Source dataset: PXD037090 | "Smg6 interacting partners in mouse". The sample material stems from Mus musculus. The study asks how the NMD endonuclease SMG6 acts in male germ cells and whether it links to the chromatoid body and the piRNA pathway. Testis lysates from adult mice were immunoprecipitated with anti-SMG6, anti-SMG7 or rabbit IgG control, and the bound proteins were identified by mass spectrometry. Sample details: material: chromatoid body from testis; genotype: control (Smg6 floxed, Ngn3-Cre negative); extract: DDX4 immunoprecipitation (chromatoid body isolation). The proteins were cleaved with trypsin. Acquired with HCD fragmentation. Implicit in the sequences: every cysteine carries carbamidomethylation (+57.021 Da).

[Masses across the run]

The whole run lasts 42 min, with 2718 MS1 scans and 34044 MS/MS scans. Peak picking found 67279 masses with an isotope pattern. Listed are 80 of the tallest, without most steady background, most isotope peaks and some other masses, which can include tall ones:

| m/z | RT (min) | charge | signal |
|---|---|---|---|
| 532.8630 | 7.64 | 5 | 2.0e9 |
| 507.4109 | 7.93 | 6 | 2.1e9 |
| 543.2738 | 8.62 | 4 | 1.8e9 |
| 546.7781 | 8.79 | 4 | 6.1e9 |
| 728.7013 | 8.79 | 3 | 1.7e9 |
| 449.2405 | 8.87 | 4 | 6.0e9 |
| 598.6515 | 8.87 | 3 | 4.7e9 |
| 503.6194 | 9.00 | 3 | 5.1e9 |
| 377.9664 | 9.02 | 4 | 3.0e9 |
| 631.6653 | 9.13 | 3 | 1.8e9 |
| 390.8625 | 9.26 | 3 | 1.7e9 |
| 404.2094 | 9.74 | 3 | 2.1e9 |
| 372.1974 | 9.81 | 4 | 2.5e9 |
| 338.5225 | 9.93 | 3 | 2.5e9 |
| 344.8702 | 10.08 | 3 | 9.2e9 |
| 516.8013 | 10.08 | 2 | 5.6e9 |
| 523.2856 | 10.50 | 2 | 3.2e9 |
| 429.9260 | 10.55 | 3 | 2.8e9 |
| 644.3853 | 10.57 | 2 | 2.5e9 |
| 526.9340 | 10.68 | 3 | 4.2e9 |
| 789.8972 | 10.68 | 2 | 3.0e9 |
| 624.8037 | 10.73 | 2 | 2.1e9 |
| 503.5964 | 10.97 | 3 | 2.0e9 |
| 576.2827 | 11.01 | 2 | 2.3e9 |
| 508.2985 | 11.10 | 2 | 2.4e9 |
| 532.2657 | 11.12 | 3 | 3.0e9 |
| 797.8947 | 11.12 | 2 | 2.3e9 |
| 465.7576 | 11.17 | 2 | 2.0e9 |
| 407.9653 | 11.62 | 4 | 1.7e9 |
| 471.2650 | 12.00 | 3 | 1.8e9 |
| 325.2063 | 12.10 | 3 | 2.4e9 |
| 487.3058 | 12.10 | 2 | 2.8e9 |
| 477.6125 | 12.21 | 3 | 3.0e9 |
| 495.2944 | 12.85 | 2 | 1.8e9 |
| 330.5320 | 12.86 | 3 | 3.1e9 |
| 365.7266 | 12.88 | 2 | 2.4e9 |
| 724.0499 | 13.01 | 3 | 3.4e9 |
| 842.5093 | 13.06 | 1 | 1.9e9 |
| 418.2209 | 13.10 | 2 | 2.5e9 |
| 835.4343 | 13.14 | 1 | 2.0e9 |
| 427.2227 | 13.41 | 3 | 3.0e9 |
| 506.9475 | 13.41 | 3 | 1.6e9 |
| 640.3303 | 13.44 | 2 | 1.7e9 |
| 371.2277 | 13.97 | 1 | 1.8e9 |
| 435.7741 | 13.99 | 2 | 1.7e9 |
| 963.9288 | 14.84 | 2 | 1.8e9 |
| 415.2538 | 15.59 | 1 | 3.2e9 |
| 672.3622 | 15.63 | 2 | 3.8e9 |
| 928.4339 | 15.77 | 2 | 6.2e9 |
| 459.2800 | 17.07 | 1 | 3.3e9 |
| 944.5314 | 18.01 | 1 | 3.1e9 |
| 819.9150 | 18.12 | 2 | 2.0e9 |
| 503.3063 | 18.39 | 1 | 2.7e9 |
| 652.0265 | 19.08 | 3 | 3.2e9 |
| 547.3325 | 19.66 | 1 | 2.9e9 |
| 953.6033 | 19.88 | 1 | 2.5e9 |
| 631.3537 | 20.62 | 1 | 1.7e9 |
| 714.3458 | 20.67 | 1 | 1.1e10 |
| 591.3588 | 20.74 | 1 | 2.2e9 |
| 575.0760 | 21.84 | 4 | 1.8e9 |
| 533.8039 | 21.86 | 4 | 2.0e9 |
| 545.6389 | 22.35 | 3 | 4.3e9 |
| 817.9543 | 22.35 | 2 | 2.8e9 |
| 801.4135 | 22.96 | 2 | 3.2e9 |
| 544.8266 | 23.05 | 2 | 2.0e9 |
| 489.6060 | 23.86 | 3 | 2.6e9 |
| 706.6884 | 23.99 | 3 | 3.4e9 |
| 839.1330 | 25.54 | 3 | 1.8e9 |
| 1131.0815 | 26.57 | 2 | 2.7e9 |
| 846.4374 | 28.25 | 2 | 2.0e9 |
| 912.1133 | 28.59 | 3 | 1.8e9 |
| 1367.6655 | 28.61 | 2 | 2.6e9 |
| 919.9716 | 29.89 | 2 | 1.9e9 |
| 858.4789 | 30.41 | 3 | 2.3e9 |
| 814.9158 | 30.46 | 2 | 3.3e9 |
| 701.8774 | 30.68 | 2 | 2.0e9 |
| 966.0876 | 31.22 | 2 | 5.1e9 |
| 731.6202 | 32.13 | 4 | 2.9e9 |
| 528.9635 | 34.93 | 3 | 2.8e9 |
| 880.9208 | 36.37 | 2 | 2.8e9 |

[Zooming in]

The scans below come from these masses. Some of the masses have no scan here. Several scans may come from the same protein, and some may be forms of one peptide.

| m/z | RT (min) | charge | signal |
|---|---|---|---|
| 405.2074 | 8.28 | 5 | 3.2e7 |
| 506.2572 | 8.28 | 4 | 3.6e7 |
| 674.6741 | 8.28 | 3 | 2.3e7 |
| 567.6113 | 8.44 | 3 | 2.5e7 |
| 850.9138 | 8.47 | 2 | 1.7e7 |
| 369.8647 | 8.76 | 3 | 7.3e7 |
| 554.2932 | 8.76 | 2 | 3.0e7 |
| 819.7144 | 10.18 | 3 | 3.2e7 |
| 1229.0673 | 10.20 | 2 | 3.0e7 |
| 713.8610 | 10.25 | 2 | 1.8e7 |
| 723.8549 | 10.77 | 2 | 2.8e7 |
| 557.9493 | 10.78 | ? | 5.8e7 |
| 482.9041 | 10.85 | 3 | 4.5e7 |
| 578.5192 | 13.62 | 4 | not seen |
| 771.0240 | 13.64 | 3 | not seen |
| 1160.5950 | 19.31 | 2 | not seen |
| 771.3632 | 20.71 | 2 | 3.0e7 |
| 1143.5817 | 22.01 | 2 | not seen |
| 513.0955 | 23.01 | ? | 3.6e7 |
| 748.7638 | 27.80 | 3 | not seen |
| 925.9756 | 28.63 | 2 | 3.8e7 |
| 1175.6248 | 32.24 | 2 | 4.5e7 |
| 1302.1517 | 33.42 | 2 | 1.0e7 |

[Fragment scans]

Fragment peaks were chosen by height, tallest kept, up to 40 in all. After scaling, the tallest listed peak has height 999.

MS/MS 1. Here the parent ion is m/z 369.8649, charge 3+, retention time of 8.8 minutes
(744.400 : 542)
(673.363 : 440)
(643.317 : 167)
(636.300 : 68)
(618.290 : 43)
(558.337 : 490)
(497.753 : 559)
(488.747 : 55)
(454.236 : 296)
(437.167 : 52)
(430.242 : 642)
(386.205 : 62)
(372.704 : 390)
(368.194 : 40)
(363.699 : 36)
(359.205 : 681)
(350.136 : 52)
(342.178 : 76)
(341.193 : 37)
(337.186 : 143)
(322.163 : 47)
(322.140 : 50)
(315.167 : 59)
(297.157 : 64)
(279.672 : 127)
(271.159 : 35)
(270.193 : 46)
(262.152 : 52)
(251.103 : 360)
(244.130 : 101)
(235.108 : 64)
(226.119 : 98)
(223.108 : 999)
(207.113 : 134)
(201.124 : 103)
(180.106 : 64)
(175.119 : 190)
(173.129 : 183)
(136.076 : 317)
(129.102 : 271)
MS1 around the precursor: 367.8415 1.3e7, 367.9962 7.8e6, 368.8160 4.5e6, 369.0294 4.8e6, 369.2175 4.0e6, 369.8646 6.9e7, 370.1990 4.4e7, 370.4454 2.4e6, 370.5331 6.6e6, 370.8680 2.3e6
Peptide: ISYADKAPSR
Chance of being right: 0.99
From: Structural maintenance of chromosomes protein 5 (Smc5, Q8CG46)
Peak assignments:
  136.076 Imm-Y
  173.129 a2
  175.119 y1
  180.106 y3++
  201.124 b2
  207.113 y4-NH3++
  223.108 SY-CO internal
  235.108 YA internal
  244.130 DK internal
  251.103 SY internal
  262.152 y2
  271.159 y5-NH3++
  279.672 y5++
  315.167 ADK internal
  322.140 SYA internal
  337.186 y6++
  341.193 y3-H2O
  342.178 y3-NH3
  350.136 YAD internal
  359.205 y3
  363.699 y7-H2O++
  372.704 y7++
  386.205 ADKA internal
  430.242 y4
  437.167 SYAD internal
  454.236 y8++
  488.747 y9-H2O++
  497.753 y9++
  558.337 y5
  673.363 y6
  744.400 y7

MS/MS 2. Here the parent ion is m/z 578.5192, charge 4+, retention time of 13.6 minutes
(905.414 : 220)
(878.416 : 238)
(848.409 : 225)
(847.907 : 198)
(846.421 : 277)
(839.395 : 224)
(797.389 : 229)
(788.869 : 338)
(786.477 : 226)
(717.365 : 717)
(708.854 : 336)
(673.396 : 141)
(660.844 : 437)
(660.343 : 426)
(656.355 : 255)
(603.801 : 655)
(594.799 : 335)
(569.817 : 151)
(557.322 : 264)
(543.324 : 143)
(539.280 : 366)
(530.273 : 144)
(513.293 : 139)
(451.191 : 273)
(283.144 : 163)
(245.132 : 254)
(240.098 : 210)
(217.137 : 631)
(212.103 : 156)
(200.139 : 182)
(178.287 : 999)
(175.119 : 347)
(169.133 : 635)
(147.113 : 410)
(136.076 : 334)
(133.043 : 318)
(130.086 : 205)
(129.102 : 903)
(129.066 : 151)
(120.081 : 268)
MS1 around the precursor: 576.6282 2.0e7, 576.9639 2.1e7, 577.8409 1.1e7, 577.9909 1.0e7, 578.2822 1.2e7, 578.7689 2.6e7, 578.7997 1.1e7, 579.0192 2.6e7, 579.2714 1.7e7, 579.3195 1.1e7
Peptide: LMEQDTCNLEEEERKASTK
Chance of being right: 0.99
From: Structural maintenance of chromosomes protein 5 (Smc5, Q8CG46)
Peak assignments:
  129.102 y1-H2O
  130.086 y1-NH3
  133.043 Imm-C(cam)
  147.113 y1
  200.139 KA internal
  217.137 a2
  245.132 b2
  530.273 y9-H2O++
  539.280 y9++
  594.799 y10-H2O++
  603.801 y10++
  660.343 y11++
  660.844 y11++ iso1
  673.396 y6-NH3
  708.854 y12-NH3++
  717.365 y12++
  788.869 y13-NH3++
  839.395 y14-NH3++
  847.907 y14++
  848.409 y14++ iso1
  905.414 y15++

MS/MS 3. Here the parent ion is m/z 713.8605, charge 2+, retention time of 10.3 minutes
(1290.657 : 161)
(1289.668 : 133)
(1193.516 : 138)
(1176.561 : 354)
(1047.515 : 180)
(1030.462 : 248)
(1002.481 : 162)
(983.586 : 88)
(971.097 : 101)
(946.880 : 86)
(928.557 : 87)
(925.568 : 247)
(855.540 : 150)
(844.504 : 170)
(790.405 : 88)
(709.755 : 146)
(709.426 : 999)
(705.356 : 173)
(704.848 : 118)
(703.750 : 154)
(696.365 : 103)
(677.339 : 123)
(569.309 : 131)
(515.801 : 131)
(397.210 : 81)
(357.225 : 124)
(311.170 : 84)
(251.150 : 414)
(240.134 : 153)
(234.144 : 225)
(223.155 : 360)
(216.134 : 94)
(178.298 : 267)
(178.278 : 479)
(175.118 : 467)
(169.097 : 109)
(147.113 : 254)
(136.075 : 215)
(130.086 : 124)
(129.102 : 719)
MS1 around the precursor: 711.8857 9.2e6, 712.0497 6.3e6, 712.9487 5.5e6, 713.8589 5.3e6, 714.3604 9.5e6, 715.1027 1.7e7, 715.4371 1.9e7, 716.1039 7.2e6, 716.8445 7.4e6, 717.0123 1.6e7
Peptide: HLEEQLKEMNR
Chance of being right: 0.99
From: Structural maintenance of chromosomes protein 5 (Smc5, Q8CG46)
Peak assignments:
  175.118 y1
  223.155 a2
  251.150 b2
  677.339 y5
  704.848 prec-H2O++
  705.356 prec-NH3++
  1047.515 y8
  1176.561 y9
  1289.668 y10
Probable second peptide in the scan: SIRPDNMSEYSK [z=2] - y1 147.113, y2 234.144, b3 357.225, y3 397.210, b9 1030.462, b10 1193.516

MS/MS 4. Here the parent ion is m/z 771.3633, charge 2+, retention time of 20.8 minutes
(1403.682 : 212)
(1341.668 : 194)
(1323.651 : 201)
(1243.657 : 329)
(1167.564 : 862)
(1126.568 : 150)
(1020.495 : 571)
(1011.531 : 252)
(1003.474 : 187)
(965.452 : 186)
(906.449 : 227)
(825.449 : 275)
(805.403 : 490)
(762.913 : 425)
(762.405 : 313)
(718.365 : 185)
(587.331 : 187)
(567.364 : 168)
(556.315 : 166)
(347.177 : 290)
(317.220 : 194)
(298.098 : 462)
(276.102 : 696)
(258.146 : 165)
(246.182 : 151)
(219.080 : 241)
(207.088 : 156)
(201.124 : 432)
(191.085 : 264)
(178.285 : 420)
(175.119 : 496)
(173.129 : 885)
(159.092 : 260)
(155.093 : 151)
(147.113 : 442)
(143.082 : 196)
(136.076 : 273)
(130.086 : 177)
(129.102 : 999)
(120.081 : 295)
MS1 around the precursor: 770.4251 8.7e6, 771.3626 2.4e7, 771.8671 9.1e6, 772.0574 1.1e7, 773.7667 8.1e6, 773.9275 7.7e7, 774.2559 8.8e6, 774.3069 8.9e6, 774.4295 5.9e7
Peptide: SMGVFNTSMGNLQR
Chance of being right: 0.99
From: Golgi-associated RAB2B interactor protein 3 (Garin3, Q5STT6)
Peak assignments:
  120.081 Imm-F
  175.119 y1
  191.085 a2
  219.080 b2
  276.102 b3
  587.331 y5
  718.365 y6
  805.403 y7
  906.449 y8
  1003.474 y9-NH3
  1020.495 y9
  1167.564 y10
  1323.651 y12

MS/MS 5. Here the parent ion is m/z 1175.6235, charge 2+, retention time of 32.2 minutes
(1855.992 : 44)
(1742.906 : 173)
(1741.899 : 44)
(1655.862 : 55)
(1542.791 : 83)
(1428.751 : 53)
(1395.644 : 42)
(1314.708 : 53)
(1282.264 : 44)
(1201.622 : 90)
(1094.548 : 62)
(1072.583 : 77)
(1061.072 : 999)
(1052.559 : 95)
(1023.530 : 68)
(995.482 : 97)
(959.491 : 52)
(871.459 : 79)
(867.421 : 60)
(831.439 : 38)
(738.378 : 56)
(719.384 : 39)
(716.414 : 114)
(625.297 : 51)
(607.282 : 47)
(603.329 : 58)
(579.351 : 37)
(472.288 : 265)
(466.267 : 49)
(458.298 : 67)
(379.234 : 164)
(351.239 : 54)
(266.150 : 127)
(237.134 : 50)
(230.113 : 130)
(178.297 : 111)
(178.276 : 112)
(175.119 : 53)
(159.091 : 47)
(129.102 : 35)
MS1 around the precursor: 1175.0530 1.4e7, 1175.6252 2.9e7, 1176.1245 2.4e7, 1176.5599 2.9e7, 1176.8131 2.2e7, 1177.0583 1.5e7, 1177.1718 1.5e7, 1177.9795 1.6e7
Peptide: TQPPAISLNNLELQDLMPISR
Chance of being right: 0.99
From: 85/88 kDa calcium-independent phospholipase A2 (Pla2g6, P97819)
Peak assignments:
  175.119 y1
  230.113 b2
  266.150 PPA internal
  379.234 PPAI internal
  466.267 PPAIS internal
  472.288 y4
  579.351 PPAISL internal
  603.329 y5
  716.414 y6
  831.439 y7
  959.491 y8
  1052.559 y19-NH3++
  1061.072 y19++
  1072.583 y9
  1201.622 y10
  1314.708 y11
  1428.751 y12
  1542.791 y13
  1655.862 y14
  1742.906 y15
  1855.992 y16

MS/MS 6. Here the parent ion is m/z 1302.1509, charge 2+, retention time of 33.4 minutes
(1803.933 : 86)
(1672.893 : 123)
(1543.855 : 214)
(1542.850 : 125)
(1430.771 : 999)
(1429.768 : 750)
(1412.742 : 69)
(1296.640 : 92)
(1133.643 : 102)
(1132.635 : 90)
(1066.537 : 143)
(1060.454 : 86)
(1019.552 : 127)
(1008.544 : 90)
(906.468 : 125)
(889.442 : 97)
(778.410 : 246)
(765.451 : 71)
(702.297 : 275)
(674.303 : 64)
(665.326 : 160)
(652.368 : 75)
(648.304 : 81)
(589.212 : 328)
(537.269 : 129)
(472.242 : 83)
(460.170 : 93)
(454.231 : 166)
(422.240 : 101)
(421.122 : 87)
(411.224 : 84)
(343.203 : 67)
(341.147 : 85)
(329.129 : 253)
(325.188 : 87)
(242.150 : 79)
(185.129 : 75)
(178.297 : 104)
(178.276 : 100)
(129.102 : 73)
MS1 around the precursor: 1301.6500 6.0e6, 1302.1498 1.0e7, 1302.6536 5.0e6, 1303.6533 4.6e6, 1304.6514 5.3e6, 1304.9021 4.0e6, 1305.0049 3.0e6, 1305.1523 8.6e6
Peptide: LAGTEPACMELPAELLQLQDFQK via the M+1 peak
Chance of being right: 0.99
From: piRNA biogenesis protein EXD1 (Exd1, Q8CDF7)
Peak assignments:
  129.102 y1-H2O
  185.129 b2
  242.150 b3
  325.188 b4-H2O
  329.129 PAC internal
  411.224 ELPA internal
  421.122 CME internal
  422.240 y3
  454.231 b5-H2O
  460.170 PACM internal
  472.242 b5
  537.269 y4
  589.212 PACME internal
  648.304 y5-NH3
  652.368 PAELLQ internal
  665.326 y5
  702.297 PACMEL internal
  778.410 y6
  889.442 y7-NH3
  906.468 y7
  1019.552 y8
  1060.454 b10
  1132.635 y9
  1133.643 y9 iso1
  1412.742 y12-NH3
  1429.768 y12
  1430.771 y12 iso1
  1542.850 y13
  1543.855 y13 iso1

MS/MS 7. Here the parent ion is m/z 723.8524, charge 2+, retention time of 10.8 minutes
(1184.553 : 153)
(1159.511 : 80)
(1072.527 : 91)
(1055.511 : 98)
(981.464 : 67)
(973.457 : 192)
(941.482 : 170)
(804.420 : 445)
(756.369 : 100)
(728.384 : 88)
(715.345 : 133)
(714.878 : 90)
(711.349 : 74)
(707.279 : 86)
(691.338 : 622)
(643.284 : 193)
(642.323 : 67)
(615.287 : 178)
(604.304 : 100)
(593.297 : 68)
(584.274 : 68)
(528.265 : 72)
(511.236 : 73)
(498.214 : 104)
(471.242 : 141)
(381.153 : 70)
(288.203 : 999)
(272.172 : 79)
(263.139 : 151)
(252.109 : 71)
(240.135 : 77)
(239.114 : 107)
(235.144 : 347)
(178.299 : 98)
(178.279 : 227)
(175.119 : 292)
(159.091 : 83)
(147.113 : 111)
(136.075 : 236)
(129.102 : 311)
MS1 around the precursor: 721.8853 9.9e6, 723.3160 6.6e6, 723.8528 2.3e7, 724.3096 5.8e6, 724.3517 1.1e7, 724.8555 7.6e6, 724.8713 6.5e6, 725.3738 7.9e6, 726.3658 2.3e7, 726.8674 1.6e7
Peptide: YVENHISSNDLR
Chance of being right: 0.99
From: Structural maintenance of chromosomes protein 5 (Smc5, Q8CG46)
Peak assignments:
  136.075 Imm-Y
  175.119 y1
  235.144 a2
  252.109 NH internal
  263.139 b2
  288.203 y2
  381.153 ENH internal
  471.242 y8++
  528.265 y9++
  584.274 y10-NH3++
  604.304 y5
  615.287 a5
  642.323 y11++
  643.284 b5
  691.338 y6
  715.345 prec-NH3++
  756.369 b6
  804.420 y7
  941.482 y8
  1159.511 b10

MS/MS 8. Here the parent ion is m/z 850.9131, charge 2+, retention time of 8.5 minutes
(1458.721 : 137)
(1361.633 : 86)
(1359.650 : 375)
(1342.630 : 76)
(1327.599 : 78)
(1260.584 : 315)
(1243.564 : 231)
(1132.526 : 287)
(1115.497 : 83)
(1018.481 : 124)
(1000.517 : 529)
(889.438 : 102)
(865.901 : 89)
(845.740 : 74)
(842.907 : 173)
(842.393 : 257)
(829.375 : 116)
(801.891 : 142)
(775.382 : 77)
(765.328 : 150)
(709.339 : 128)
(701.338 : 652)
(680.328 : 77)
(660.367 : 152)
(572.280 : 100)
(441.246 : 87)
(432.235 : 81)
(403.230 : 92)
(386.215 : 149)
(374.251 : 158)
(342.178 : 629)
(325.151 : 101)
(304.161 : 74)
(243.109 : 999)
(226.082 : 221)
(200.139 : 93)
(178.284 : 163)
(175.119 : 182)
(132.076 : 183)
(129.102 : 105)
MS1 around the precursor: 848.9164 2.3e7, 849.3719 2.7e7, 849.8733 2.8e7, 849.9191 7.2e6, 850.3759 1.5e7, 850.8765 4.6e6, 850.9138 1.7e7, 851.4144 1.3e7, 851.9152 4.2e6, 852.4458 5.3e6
Peptide: NQVVQNENDEKVER
Chance of being right: 0.99
From: Meiosis-specific nuclear structural protein 1 (Mns1, Q61884)
Peak assignments:
  175.119 y1
  226.082 b2-NH3
  243.109 b2
  304.161 y2
  325.151 b3-NH3
  342.178 b3
  403.230 y3
  441.246 b4
  660.367 y5
  680.328 y11++
  842.393 prec-NH3++
  889.438 y7
  1018.481 y8
  1115.497 y9-NH3
  1132.526 y9
  1243.564 y10-NH3
  1260.584 y10
  1342.630 y11-NH3
  1359.650 y11
  1458.721 y12

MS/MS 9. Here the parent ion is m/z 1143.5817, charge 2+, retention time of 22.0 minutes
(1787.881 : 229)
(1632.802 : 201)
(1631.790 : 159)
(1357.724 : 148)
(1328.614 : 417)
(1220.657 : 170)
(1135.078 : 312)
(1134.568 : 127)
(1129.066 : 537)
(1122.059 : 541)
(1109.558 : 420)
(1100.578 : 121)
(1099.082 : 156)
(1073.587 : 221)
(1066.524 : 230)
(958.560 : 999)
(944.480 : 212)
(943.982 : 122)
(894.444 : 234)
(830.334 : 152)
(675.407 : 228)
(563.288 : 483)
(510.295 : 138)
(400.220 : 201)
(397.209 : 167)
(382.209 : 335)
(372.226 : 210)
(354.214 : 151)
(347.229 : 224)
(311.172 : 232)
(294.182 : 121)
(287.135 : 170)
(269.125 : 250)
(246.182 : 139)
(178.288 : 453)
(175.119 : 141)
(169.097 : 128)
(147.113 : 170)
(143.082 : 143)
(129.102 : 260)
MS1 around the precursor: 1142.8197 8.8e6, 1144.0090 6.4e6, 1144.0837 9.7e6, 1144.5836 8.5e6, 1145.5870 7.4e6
Peptide: AGASIVGVNCHFDPSVSLQTVK
Chance of being right: 0.99
From: Betaine--homocysteine S-methyltransferase 1 (Bhmt, O35490)
Peak assignments:
  129.102 y1-H2O
  147.113 y1
  246.182 y2
  269.125 b4-H2O
  287.135 b4
  347.229 y3
  372.226 a5
  382.209 b5-H2O
  400.220 b5
  675.407 y6
  894.444 y16++
  943.982 y17++
  944.480 y17++ iso1
  958.560 y9
  1073.587 y10
  1135.078 prec-NH3++
  1220.657 y11
  1328.614 b13
  1357.724 y12
  1631.790 y14
  1632.802 y14 iso1
  1787.881 y16

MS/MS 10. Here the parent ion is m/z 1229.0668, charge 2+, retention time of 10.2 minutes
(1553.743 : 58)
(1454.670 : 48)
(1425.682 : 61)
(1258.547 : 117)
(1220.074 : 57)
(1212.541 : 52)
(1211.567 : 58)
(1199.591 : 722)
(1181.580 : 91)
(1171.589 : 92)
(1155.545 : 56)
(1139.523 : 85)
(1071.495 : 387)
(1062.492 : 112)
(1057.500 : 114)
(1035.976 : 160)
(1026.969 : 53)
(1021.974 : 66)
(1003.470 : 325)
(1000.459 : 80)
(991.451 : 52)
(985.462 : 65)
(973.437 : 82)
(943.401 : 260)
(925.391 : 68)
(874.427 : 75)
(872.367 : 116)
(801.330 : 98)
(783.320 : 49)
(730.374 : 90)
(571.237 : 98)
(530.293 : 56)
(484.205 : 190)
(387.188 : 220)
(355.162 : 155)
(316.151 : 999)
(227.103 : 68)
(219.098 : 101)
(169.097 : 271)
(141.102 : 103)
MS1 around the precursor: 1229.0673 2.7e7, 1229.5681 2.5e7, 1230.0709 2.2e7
Peptide: SKEGKEAGSEPVPEQESTEAAPAE
Chance of being right: 0.99
From: Pre-mRNA 3'-end-processing factor FIP1 (Fip1l1, Q9D824)
Peak assignments:
  141.102 AP-CO internal
  169.097 AP internal
  219.098 y2
  227.103 EP internal
  316.151 y3
  355.162 PEQ internal
  387.188 y4
  484.205 PEQE internal
  530.293 b5
  571.237 PEQES internal
  730.374 b7
  874.427 b9
  985.462 b10-H2O
  991.451 b19-H2O++
  1000.459 b19++
  1003.470 b10
  1026.969 b20-H2O++
  1035.976 b20++
  1062.492 b21-H2O++
  1071.495 b21++
  1155.545 b23++
  1171.589 a12
  1181.580 b12-H2O
  1199.591 b12
  1220.074 prec-H2O++
  1258.547 y12
  1425.682 b14
  1454.670 y14
  1553.743 b15

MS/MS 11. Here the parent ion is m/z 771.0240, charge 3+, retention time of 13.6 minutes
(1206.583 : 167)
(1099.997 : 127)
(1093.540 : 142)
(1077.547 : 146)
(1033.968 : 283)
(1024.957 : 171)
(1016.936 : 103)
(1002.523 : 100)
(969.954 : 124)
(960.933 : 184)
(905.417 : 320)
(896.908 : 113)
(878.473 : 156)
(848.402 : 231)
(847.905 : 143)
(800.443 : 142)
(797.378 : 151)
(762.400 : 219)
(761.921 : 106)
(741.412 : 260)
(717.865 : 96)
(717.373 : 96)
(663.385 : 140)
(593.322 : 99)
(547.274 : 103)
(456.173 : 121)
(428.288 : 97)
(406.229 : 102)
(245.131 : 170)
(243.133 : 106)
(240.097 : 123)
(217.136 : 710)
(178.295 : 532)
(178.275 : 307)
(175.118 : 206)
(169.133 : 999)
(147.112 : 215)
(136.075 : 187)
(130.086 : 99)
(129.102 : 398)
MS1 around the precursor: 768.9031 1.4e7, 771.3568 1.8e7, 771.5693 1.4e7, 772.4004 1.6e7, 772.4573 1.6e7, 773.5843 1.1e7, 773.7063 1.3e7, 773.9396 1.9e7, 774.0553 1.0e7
The same neutral mass as scan 2, at another charge and at about the same time. Recurring here: that scan's b2, y1, y12++, y14++ and y15++.
Peptide: LMEQDTCNLEEEERKASTK
Chance of being right: 0.99
From: Structural maintenance of chromosomes protein 5 (Smc5, Q8CG46)
Peak assignments:
  129.102 y1-H2O
  130.086 y1-NH3
  147.112 y1
  217.136 a2
  245.131 b2
  406.229 y4
  717.373 y12++
  797.378 y13++
  847.905 y14++
  848.402 y14++ iso1
  896.908 y15-NH3++
  905.417 y15++
  960.933 y16-NH3++
  1024.957 y17-H2O++
  1033.968 y17++
  1077.547 y9
  1206.583 y10

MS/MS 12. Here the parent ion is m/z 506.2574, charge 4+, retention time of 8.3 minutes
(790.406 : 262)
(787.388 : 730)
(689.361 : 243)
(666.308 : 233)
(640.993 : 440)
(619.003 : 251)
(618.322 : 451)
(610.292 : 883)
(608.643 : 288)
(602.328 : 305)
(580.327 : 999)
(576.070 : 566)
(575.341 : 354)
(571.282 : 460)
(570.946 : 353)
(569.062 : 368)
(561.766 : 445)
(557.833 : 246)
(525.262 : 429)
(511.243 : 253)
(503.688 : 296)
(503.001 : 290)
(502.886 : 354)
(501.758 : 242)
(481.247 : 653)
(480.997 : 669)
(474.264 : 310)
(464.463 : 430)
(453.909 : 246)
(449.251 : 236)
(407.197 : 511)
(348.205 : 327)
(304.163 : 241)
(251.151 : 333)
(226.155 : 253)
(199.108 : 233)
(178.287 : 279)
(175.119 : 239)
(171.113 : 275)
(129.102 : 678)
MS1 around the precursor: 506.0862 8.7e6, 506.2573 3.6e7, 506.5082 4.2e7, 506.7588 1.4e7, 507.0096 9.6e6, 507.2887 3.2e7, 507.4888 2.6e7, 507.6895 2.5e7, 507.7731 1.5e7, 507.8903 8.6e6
Peptide: TPLHPKEPTACTAGKEER
Chance of being right: 0.99
From: piRNA biogenesis protein EXD1 (Exd1, Q8CDF7)
Peak assignments:
  171.113 a2
  175.119 y1
  199.108 b2
  226.155 PK internal
  251.151 LH internal
  304.163 y2
  348.205 PLH internal
  407.197 y11+++
  449.251 b4
  480.997 y17++++
  481.247 y17++++ iso1
  501.758 prec-H2O++++
  511.243 y9++
  525.262 y14+++
  561.766 y10++
  570.946 y15+++
  571.282 y15+++ iso1
  608.643 y16+++
  610.292 y11++
  618.322 y5
  640.993 y17+++
  689.361 y6
  787.388 y14++
  790.406 y7

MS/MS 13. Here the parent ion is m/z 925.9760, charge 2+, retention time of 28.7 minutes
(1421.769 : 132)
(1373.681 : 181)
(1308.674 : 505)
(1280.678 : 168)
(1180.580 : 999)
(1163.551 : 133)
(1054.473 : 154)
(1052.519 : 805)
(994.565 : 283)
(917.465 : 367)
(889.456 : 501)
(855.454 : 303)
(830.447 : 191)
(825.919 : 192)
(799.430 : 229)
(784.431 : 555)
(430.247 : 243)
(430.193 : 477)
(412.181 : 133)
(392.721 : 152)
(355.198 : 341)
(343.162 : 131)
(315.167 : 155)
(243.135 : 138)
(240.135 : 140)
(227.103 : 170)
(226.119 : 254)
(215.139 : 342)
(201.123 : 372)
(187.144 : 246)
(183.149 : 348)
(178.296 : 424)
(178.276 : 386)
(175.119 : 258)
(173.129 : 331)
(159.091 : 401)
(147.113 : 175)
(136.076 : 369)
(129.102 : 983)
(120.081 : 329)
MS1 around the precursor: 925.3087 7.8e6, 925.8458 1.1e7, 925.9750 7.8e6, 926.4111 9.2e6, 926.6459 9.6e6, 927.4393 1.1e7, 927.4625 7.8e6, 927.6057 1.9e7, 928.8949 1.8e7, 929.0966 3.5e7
Peptide: SLNDLKQYGFFSYLR
Chance of being right: 0.99
From: Structural maintenance of chromosomes protein 5 (Smc5, Q8CG46)
Peak assignments:
  120.081 Imm-F
  136.076 Imm-Y
  173.129 a2
  175.119 y1
  201.123 b2
  315.167 b3
  343.162 LND internal
  412.181 b4-H2O
  430.193 b4
  799.430 b7
  825.919 y13++
  889.456 y7
  917.465 prec-NH3++
  1052.519 y8
  1163.551 y9-NH3
  1180.580 y9
  1308.674 y10
  1421.769 y11

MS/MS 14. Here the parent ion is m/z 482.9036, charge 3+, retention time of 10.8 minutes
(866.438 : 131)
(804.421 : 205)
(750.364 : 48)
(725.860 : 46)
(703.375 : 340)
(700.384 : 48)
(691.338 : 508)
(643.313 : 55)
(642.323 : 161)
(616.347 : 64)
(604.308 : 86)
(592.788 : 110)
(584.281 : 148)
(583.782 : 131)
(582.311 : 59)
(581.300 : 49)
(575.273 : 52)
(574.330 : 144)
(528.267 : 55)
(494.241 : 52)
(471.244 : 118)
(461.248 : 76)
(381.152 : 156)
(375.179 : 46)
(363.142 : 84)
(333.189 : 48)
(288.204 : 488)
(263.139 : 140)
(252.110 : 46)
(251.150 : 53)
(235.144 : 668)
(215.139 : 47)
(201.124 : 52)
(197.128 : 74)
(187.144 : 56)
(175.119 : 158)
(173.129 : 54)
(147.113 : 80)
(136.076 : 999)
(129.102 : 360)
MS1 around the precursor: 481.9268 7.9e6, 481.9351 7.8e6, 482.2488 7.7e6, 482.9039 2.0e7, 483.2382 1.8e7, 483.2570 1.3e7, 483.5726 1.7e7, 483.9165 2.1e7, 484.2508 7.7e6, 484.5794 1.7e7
The same neutral mass as scan 7, at another charge and at about the same time. Recurring here: scan 7's y1, y2, y5, y6, y7, y8++, y9++ and y11++.
Peptide: YVENHISSNDLR
Chance of being right: 0.99
From: Structural maintenance of chromosomes protein 5 (Smc5, Q8CG46)
Peak assignments:
  136.076 Imm-Y
  173.129 IS-CO internal
  175.119 y1
  201.124 IS internal
  235.144 a2
  251.150 HI internal
  252.110 NH internal
  263.139 b2
  288.204 y2
  363.142 ENH-H2O internal
  381.152 ENH internal
  471.244 y8++
  528.267 y9++
  583.782 y10-H2O++
  584.281 y10-H2O++ iso1
  592.788 y10++
  604.308 y5
  642.323 y11++
  691.338 y6
  804.421 y7

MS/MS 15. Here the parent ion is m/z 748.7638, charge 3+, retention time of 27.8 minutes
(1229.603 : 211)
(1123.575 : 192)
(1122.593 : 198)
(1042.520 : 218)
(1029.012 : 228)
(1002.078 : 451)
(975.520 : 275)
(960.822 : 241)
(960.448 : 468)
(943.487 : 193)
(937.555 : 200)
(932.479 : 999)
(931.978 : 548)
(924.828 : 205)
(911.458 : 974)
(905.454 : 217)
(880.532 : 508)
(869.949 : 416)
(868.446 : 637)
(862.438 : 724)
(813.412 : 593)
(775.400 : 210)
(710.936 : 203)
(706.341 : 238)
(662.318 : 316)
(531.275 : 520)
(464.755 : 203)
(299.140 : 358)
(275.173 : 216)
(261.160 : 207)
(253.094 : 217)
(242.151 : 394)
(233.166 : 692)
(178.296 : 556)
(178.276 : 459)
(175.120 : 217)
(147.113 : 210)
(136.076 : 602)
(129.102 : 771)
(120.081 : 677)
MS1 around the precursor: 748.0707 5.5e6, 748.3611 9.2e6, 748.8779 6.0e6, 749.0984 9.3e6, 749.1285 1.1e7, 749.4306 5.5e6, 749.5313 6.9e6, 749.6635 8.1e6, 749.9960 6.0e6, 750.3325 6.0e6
Peptide: IQENPEIWLTRPLPPSLLK
Chance of being right: 0.90
From: piRNA biogenesis protein EXD1 (Exd1, Q8CDF7)
Peak assignments:
  129.102 y1-H2O
  147.113 y1
  242.151 b2
  710.936 y12++
  880.532 y15++
  937.555 y16++
  1002.078 y17++
  1123.575 b9

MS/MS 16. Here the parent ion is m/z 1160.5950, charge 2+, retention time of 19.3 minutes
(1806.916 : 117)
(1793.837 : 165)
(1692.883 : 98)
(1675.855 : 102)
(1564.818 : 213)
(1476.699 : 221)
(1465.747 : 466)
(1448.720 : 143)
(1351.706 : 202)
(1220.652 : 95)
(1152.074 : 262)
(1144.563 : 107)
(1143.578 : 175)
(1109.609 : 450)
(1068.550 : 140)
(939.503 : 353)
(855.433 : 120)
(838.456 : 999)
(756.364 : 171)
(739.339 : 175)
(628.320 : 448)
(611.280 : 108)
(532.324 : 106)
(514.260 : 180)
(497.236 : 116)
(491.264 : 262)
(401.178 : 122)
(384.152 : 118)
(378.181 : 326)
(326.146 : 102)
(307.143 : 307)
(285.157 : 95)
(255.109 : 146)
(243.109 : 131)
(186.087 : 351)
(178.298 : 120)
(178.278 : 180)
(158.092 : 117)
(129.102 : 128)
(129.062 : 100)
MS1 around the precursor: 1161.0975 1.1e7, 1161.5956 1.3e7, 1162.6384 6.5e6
Peptide: NASAGLNQVNNQGLTPLHLACK
Chance of being right: 0.99
From: 85/88 kDa calcium-independent phospholipase A2 (Pla2g6, P97819)
Peak assignments:
  129.102 y1-H2O
  158.092 a2
  186.087 b2
  243.109 NQ internal
  255.109 b3-H2O
  285.157 GLN internal
  307.143 y2
  326.146 b4-H2O
  378.181 y3
  384.152 b5-NH3
  401.178 b5
  491.264 y4
  497.236 b6-NH3
  514.260 b6
  532.324 PLHLA internal
  611.280 b7-NH3
  628.320 y5
  739.339 b8-NH3
  756.364 b8
  838.456 y7
  855.433 b9
  939.503 y8
  1109.609 y10
  1152.074 prec-NH3++
  1220.652 y11-NH3
  1351.706 y12
  1448.720 y13-NH3
  1465.747 y13
  1564.818 y14
  1675.855 b17-NH3
  1692.883 b17
  1806.916 y16

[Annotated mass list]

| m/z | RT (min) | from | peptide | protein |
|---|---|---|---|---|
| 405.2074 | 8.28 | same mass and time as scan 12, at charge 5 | TPLHPKEPTACTAGKEER | Exd1 |
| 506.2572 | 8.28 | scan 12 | TPLHPKEPTACTAGKEER | Exd1 |
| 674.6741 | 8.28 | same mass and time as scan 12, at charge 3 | TPLHPKEPTACTAGKEER | Exd1 |
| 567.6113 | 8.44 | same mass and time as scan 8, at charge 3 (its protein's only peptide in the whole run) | NQVVQNENDEKVER | Mns1 (rests on one peptide) |
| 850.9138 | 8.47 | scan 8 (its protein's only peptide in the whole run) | NQVVQNENDEKVER | Mns1 (rests on one peptide) |
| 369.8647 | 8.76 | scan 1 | ISYADKAPSR | Smc5 |
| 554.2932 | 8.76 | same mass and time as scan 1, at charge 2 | ISYADKAPSR | Smc5 |
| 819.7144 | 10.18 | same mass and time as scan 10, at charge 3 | SKEGKEAGSEPVPEQESTEAAPAE | Fip1l1 |
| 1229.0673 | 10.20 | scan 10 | SKEGKEAGSEPVPEQESTEAAPAE | Fip1l1 |
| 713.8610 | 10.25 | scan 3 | HLEEQLKEMNR | Smc5 |
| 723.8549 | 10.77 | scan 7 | YVENHISSNDLR | Smc5 |
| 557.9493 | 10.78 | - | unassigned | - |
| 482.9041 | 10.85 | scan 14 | YVENHISSNDLR | Smc5 |
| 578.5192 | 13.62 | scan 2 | LMEQDTCNLEEEERKASTK | Smc5 |
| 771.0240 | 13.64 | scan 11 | LMEQDTCNLEEEERKASTK | Smc5 |
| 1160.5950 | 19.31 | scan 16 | NASAGLNQVNNQGLTPLHLACK | Pla2g6 |
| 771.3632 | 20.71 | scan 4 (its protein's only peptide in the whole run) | SMGVFNTSMGNLQR | Garin3 (rests on one peptide) |
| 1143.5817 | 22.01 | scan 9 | AGASIVGVNCHFDPSVSLQTVK | Bhmt |
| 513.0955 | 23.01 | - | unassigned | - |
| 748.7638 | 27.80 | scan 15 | IQENPEIWLTRPLPPSLLK | Exd1 |
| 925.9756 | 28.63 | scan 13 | SLNDLKQYGFFSYLR | Smc5 |
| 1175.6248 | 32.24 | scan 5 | TQPPAISLNNLELQDLMPISR | Pla2g6 |
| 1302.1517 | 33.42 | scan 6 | LAGTEPACMELPAELLQLQDFQK via the M+1 peak | Exd1 |

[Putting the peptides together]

- Scans 1, 2, 3, 7, 11, 13 and 14: 5 peptides of Structural maintenance of chromosomes protein 5 (Smc5, Q8CG46). These scans cover residues 499-510, 543-567, 654-664 and 720-738 of its 1101 residues.
- Scans 5 and 16: 2 peptides of 85/88 kDa calcium-independent phospholipase A2 (Pla2g6, P97819). These scans cover residues 208-229 and 440-460 of its 807 residues.
- Scans 6, 12 and 15: 3 peptides of piRNA biogenesis protein EXD1 (Exd1, Q8CDF7). These scans cover residues 286-304, 347-369 and 390-407 of its 570 residues.